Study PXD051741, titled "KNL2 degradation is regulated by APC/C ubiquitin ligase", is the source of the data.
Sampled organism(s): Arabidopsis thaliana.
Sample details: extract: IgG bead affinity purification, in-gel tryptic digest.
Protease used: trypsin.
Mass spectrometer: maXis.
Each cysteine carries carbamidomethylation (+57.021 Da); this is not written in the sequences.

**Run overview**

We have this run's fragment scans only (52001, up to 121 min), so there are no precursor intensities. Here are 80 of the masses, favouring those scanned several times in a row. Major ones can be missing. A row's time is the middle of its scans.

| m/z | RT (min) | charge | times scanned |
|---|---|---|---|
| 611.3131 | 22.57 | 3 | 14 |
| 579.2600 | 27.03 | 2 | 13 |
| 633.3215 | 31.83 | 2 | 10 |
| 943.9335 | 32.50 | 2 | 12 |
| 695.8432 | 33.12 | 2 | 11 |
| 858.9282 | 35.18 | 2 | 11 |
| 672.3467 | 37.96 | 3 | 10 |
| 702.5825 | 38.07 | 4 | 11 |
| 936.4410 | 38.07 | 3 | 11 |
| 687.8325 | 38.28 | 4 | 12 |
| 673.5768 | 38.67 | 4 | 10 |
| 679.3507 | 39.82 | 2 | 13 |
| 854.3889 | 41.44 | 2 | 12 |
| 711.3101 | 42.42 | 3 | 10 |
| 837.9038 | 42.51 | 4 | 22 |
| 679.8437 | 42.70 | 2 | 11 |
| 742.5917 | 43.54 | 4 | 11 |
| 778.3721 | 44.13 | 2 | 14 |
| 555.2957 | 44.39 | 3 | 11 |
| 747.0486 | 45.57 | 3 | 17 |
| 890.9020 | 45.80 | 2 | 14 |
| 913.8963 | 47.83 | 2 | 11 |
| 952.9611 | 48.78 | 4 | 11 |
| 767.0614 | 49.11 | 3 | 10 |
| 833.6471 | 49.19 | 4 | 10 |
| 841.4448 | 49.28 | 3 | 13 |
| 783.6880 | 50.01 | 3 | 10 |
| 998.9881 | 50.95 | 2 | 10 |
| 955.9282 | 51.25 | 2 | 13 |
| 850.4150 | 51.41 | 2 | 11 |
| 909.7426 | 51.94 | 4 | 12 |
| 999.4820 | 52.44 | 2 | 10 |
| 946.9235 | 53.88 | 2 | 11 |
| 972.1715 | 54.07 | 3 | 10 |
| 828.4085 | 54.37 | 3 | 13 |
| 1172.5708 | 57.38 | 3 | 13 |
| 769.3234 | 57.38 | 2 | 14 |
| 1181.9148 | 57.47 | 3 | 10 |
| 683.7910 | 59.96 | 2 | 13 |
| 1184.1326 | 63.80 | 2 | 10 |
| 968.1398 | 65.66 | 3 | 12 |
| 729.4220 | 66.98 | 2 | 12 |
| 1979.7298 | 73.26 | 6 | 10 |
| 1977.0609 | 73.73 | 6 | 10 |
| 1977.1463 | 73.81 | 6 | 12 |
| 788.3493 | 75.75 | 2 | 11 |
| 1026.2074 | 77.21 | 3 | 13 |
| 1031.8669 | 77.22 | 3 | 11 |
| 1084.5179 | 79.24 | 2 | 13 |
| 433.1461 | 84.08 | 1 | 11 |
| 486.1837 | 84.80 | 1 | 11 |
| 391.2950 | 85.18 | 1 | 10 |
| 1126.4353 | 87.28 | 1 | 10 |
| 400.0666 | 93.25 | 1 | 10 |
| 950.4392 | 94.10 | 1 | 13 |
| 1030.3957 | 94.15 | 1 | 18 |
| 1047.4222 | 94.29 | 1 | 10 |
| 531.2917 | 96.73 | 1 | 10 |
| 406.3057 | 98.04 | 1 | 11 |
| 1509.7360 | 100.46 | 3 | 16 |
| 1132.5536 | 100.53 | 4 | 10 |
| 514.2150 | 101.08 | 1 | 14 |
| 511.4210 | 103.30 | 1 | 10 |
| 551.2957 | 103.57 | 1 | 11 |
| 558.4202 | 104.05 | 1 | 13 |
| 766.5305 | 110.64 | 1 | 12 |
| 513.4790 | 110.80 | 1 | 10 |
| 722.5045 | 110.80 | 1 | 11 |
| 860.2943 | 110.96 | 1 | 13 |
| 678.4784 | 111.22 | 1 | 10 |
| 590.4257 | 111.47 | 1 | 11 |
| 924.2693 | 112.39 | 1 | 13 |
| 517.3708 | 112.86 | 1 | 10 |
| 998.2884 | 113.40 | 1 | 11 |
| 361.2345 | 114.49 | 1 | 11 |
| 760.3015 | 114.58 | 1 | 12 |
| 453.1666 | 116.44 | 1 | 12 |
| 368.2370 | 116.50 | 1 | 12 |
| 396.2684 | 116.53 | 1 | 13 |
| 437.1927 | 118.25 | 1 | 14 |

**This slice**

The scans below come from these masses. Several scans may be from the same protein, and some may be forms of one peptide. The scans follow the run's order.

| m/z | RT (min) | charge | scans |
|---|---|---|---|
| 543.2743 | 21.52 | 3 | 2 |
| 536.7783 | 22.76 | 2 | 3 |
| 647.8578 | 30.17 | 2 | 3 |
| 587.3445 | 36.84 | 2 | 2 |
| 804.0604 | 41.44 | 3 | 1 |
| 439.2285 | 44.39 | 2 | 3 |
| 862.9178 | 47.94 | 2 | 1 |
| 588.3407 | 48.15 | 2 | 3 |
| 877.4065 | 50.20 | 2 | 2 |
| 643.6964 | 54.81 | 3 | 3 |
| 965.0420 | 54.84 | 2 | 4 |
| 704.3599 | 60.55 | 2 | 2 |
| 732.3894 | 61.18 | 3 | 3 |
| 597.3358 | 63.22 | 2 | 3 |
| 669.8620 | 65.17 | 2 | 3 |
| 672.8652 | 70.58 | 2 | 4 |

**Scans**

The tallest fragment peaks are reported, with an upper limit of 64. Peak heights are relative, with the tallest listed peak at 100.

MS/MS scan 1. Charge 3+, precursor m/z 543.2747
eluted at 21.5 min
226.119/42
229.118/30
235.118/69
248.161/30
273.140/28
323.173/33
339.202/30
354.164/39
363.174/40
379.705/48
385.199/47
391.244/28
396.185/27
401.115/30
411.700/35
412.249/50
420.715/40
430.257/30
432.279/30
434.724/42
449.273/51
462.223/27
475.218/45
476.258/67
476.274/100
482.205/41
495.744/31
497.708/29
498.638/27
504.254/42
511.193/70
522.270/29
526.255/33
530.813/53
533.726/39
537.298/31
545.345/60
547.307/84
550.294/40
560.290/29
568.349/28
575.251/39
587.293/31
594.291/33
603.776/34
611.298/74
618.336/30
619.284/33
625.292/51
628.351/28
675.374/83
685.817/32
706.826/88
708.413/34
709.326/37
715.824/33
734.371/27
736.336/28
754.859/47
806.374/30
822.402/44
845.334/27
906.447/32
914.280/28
Suggested sequence: HPGAIQTTM(ox)QDLATK (0.99)
Matched peaks: {"226.12": "PGA internal", "235.12": "b2", "248.16": "y2", "339.20": "PGAI internal", "363.17": "b4", "379.71": "y7-CH4SO^2+", "411.70": "y7^2+", "432.28": "y4", "462.22": "y8^2+", "476.26": "b5", "547.31": "y5", "587.29": "b6-NH3", "675.37": "y6", "822.40": "y7"}

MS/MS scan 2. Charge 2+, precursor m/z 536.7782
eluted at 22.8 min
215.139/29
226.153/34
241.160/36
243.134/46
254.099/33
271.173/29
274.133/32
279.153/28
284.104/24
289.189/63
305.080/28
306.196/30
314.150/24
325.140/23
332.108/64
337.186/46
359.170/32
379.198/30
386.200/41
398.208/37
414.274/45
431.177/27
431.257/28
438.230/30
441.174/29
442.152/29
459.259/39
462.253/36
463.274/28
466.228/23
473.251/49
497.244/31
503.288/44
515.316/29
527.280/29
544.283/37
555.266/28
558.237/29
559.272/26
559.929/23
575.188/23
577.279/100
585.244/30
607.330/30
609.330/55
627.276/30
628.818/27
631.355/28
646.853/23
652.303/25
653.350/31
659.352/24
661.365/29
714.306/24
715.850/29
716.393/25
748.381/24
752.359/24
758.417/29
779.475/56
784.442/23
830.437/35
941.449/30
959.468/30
Suggested sequence: IEGPVDSEVK (0.90)
Matched peaks: {"215.14": "a2", "243.13": "b2", "379.20": "b4-H2O", "462.25": "y4", "559.27": "y5-H2O", "577.28": "y5", "830.44": "y8", "941.45": "y9-H2O", "959.47": "y9"}

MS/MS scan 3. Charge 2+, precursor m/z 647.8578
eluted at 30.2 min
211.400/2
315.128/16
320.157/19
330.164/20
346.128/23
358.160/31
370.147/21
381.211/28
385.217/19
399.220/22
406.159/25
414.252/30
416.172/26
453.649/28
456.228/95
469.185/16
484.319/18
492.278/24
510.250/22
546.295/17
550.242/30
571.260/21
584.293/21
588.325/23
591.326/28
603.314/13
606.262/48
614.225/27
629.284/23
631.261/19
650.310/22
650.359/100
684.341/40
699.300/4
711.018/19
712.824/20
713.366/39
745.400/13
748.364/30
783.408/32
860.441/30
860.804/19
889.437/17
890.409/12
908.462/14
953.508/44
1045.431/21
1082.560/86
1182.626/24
Suggested sequence: LVEGLVLDHGSR (0.50) or LVEGIVLDHGSR (0.50)
These differ only by I and L, which have the same mass.
Matched peaks for the leading candidate: {"381.21": "b4-H2O", "399.22": "b4", "456.23": "y4", "571.26": "y5", "591.33": "y11^2+", "684.34": "y6", "783.41": "y7", "953.51": "y9", "1082.56": "y10"}

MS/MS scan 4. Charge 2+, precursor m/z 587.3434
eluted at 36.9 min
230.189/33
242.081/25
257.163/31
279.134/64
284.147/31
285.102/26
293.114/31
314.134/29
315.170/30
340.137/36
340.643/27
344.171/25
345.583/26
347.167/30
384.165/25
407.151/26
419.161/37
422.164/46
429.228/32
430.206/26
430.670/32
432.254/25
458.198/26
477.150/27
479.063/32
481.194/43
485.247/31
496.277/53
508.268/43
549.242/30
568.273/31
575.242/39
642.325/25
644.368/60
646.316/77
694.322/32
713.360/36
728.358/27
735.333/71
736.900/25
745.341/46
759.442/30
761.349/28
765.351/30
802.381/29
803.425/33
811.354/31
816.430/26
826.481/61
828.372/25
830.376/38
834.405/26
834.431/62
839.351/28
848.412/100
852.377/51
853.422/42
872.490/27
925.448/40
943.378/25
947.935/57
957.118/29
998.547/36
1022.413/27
Suggested sequence: unassigned

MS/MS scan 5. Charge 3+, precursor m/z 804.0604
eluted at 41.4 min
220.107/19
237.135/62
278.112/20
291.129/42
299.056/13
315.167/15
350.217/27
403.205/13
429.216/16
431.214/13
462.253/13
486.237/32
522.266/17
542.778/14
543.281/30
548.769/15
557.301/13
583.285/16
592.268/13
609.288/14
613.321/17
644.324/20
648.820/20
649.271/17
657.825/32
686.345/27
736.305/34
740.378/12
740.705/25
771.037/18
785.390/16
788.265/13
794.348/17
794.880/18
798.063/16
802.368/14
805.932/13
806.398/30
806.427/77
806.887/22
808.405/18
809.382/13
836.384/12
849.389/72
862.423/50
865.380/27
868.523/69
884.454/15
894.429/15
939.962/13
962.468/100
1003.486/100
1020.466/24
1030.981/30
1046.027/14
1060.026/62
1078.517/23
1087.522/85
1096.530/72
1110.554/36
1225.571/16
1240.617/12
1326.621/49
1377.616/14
Suggested sequence: VHLGDTPHNLTEPDFEYLGQK (0.99)
Matched peaks: {"237.14": "b2", "315.17": "y3-NH3", "350.22": "b3", "429.22": "b8^2+", "486.24": "b9^2+", "522.27": "b5", "542.78": "b10^2+", "548.77": "y9^2+", "648.82": "b12-H2O^2+", "657.83": "b12^2+", "771.04": "y20^3+", "798.06": "parent-H2O^3+", "884.45": "y7", "894.43": "y15^2+", "1030.98": "y18^2+", "1078.52": "y9-H2O", "1087.52": "y19^2+", "1096.53": "y9", "1225.57": "y10", "1326.62": "y11"}

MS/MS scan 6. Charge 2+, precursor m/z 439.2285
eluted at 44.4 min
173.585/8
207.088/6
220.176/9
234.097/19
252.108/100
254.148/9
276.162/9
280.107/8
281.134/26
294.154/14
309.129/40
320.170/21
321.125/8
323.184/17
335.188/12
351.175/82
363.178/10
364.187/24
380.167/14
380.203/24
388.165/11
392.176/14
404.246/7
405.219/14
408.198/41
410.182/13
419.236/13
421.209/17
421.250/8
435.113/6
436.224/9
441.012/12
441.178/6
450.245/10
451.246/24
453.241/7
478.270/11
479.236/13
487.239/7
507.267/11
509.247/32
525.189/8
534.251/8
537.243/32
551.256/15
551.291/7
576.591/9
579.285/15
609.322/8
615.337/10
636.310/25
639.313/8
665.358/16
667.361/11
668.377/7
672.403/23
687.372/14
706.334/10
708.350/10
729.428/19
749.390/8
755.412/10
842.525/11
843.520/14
Suggested sequence: no reliable match

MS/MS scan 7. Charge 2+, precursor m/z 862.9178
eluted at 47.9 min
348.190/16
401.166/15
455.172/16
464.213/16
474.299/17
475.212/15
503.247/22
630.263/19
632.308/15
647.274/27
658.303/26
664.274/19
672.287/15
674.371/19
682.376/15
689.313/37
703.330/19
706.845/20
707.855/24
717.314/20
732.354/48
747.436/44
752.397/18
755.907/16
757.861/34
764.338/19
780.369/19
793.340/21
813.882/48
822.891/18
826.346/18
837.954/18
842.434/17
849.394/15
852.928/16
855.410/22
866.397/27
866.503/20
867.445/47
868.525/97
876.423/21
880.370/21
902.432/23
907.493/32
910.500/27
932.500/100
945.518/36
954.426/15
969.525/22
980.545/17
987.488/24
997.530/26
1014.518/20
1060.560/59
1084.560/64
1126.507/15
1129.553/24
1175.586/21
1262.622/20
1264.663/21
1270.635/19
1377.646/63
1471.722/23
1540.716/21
Suggested sequence: ALYDSDGASIEESVLR (0.99)
Matched peaks: {"348.19": "b3", "474.30": "y4", "647.27": "b6-H2O", "793.34": "b8", "880.37": "b9", "932.50": "y8", "1060.56": "y10", "1175.59": "y11", "1262.62": "y12", "1377.65": "y13", "1540.72": "y14"}

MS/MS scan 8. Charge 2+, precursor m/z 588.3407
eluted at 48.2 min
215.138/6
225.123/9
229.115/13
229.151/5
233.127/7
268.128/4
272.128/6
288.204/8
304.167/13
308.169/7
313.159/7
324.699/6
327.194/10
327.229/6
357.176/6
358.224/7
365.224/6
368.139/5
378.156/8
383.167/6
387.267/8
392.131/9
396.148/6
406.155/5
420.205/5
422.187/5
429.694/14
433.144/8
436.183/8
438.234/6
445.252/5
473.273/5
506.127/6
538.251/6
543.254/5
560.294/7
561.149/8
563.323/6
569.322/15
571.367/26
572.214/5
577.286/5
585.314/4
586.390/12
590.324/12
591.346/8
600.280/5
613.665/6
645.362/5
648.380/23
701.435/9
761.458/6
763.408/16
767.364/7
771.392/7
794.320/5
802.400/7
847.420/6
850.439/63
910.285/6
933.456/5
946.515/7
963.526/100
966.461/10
Suggested sequence: LVLSDNFVIR (0.99)
Matched peaks: {"288.20": "y2", "324.70": "y5^2+", "387.27": "y3", "648.38": "y5", "763.41": "y6", "771.39": "b7-H2O", "850.44": "y7", "963.53": "y8"}

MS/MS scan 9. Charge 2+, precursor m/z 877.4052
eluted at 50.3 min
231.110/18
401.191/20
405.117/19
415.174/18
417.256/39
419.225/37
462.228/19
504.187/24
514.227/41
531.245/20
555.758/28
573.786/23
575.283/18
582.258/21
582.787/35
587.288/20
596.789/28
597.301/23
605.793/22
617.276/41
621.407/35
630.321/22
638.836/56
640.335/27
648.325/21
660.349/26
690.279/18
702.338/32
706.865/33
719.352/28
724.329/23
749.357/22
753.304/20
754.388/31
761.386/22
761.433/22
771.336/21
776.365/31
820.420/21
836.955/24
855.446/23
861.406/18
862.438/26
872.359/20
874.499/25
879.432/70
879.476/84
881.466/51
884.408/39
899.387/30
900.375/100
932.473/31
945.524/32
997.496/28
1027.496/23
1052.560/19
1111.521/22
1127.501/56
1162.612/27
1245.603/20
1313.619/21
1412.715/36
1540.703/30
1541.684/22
Suggested sequence: NVNDALNLFTEM(ox)DNK (0.90)
Matched peaks: {"514.23": "b5", "724.33": "b7-NH3", "753.30": "y6", "900.38": "y7", "1127.50": "y9", "1540.70": "y13"}

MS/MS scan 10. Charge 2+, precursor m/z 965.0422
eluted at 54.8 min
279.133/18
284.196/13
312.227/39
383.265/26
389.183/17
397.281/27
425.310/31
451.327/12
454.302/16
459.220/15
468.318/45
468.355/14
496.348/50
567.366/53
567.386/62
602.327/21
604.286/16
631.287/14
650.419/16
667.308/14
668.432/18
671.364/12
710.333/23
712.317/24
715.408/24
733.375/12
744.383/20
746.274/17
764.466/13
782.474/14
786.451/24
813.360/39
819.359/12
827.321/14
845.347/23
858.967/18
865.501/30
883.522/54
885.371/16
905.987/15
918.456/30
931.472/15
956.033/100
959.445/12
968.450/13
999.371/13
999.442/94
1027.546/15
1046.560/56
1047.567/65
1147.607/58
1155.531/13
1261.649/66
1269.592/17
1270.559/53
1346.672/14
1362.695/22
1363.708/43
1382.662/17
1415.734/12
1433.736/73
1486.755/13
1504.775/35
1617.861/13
Suggested sequence: VLVLAATNTPYALDQAIR (0.99)
Matched peaks: {"284.20": "VLA internal", "312.23": "b3", "397.28": "LVLA internal", "425.31": "b4", "468.36": "a5", "496.35": "b5", "567.39": "b6", "602.33": "y5", "650.42": "b7-H2O", "668.43": "b7", "715.41": "y6", "744.38": "y14-NH3^2+", "764.47": "b8-H2O", "782.47": "b8", "786.45": "y7", "858.97": "y16^2+", "883.52": "b9", "956.03": "parent-H2O^2+", "1046.56": "y9", "1047.57": "y9 13C", "1147.61": "y10", "1261.65": "y11", "1362.70": "y12", "1415.73": "y13-H2O", "1433.74": "y13", "1486.76": "y14-H2O", "1504.78": "y14", "1617.86": "y15"}

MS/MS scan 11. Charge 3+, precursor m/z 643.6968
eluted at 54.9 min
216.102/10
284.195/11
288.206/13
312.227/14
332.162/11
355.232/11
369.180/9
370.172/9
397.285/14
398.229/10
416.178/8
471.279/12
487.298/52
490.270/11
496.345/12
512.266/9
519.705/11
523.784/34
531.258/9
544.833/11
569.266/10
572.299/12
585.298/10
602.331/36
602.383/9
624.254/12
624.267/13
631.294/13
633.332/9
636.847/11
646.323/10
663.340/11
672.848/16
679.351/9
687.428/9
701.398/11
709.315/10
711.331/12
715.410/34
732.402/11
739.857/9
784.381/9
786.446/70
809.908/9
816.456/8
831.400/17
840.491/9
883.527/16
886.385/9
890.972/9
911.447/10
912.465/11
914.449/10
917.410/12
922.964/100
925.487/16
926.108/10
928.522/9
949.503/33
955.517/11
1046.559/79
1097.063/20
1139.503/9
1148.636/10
The same neutral mass as scan 10, at another charge and at about the same time. Shared peaks include that scan's b3, b5, b9, y5, y6, y7 and y9.
Suggested sequence: VLVLAATNTPYALDQAIR (0.99)
Matched peaks: {"284.20": "VLA internal", "288.21": "y2", "312.23": "b3", "332.16": "PYA internal", "355.23": "VLAA internal", "487.30": "y4", "496.35": "b5", "523.78": "y9^2+", "585.30": "y5-NH3", "602.33": "y5", "672.85": "y12-H2O^2+", "715.41": "y6", "786.45": "y7", "883.53": "b9", "949.50": "y8", "1046.56": "y9"}

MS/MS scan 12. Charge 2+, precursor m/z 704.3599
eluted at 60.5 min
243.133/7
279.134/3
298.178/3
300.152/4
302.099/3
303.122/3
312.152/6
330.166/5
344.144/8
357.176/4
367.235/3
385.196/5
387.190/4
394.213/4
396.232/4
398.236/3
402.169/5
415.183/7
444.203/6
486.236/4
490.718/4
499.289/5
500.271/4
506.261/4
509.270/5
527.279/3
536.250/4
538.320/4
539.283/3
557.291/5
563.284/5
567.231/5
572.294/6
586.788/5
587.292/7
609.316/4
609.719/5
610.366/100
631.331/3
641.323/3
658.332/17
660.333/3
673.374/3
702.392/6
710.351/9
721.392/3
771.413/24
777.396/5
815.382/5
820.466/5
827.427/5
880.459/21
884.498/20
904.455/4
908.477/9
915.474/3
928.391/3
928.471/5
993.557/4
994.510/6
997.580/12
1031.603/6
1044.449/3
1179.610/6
Suggested sequence: LDDAVALFGEMVK (0.90)
Matched peaks: {"344.14": "b3", "387.19": "a4", "415.18": "b4", "506.26": "y4", "563.28": "y5", "710.35": "y6", "827.43": "b8-H2O", "993.56": "y9", "1179.61": "y11"}

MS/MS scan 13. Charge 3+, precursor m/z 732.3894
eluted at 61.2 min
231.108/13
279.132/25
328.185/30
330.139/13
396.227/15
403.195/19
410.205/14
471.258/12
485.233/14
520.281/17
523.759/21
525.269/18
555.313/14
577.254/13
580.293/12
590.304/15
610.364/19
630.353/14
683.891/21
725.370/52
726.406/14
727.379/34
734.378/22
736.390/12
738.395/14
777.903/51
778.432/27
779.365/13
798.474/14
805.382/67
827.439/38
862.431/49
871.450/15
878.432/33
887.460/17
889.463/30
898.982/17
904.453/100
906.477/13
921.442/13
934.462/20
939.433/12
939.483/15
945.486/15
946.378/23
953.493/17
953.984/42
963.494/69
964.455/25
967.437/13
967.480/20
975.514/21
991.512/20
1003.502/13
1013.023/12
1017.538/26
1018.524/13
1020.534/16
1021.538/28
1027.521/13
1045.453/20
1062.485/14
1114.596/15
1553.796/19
Suggested sequence: GLVGNTVTYTTLIHGFFQAR (0.90)
Matched peaks: {"525.27": "b6-NH3", "725.37": "y6", "727.38": "y12^2+", "777.90": "y13^2+", "827.44": "y14^2+", "862.43": "y7", "887.46": "b9-H2O", "963.49": "y17^2+", "975.51": "y8", "1013.02": "y18^2+"}
Likely co-fragmented peptide: VDLLNQEIEFLK, 2+, precursor 730.90. Ions: b3 328.19, b5 555.31, y6 778.43, y8 1020.53

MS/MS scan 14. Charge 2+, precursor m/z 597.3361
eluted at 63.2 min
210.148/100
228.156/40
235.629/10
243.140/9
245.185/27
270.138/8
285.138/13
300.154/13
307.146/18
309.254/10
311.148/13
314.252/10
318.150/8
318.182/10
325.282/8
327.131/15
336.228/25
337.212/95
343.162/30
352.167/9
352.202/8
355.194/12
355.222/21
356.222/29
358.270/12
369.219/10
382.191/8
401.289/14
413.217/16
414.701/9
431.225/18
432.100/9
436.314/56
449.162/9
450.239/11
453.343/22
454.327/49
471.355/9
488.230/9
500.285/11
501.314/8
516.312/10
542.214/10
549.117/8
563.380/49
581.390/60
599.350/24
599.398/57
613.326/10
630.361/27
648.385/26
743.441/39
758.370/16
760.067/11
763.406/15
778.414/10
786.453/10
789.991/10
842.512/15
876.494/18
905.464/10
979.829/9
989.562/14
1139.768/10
Suggested sequence: GFFVLNDILR (0.90)
Matched peaks: {"352.17": "b3", "401.29": "y3", "516.31": "y4", "613.33": "y5-NH3", "630.36": "y5", "743.44": "y6", "842.51": "y7", "989.56": "y8"}

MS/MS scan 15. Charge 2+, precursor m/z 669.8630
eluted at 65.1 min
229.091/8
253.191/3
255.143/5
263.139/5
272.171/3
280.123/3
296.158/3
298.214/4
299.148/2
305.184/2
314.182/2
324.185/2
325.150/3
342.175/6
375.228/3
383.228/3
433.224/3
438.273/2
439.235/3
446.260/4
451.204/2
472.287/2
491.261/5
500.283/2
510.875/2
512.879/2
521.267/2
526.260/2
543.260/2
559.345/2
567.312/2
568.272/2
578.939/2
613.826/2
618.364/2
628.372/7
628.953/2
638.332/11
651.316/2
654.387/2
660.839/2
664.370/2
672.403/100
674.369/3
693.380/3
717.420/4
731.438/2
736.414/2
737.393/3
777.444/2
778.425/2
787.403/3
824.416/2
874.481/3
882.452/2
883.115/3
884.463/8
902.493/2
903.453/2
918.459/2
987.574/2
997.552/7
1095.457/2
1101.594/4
Suggested sequence: NNILFVFWSAK (0.99)
Matched peaks: {"229.09": "b2", "305.18": "y3", "314.18": "a3", "325.15": "b3-NH3", "342.18": "b3", "491.26": "y4", "638.33": "y5", "737.39": "y6", "884.46": "y7", "997.55": "y8"}

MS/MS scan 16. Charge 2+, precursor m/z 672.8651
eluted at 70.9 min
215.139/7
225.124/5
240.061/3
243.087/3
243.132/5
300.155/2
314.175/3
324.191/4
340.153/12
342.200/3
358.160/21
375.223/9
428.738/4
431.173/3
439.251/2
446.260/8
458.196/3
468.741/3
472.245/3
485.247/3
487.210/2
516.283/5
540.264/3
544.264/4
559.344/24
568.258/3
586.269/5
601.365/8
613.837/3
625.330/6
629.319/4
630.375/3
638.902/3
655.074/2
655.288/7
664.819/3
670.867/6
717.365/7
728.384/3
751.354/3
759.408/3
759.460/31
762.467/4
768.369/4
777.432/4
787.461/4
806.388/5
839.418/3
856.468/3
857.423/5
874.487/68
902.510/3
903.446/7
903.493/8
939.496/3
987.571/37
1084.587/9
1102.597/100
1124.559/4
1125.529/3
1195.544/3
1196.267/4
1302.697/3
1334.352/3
Suggested sequence: unidentified

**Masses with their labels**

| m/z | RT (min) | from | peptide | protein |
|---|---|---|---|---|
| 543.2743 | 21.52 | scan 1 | HPGAIQTTM(ox)QDLATK | SKD1 |
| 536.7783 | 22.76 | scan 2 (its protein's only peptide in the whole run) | IEGPVDSEVK | FIP1[V] (rests on one peptide) |
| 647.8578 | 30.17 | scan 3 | LVEGLVLDHGSR (I or L uncertain) | CCT6A (or a close relative) |
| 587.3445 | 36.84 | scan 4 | unassigned | - |
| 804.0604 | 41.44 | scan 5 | VHLGDTPHNLTEPDFEYLGQK | SKD1 |
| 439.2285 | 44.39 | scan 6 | unassigned | - |
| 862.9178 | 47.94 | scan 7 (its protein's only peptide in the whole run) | ALYDSDGASIEESVLR | GAUT8 (rests on one peptide) |
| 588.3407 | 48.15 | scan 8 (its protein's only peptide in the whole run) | LVLSDNFVIR | At3g48250 (rests on one peptide) |
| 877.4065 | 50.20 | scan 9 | NVNDALNLFTEM(ox)DNK | Uncharacterized protein (A0A654EKE4) (or a close relative) |
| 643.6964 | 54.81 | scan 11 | VLVLAATNTPYALDQAIR | SKD1 |
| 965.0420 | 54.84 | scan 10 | VLVLAATNTPYALDQAIR | SKD1 |
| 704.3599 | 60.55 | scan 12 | LDDAVALFGEMVK | Uncharacterized protein (A0A654EKE4) |
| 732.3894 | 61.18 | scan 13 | GLVGNTVTYTTLIHGFFQAR | Uncharacterized protein (A0A654EKE4) (or a close relative) |
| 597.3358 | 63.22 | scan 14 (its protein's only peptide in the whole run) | GFFVLNDILR | RNA-binding protein-like (Q9FJK5) (rests on one peptide) |
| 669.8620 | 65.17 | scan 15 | NNILFVFWSAK | LSG1-1 |
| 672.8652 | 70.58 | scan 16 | unassigned | - |

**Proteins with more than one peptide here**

- Scans 1, 5, 10 and 11: 3 peptides of Protein SUPPRESSOR OF K(+) TRANSPORT GROWTH DEFECT 1 (SKD1, Q9ZNT0). These scans cover residues 270-287, 310-330 and 375-389 of its 435 residues.
- Scans 9, 12 and 13: 3 peptides of Uncharacterized protein (AN1_LOCUS5266, A0A654EKE4). These scans cover residues 62-74, 271-285 and 426-445 of its 630 residues. 2 of the peptides could also come from a close relative.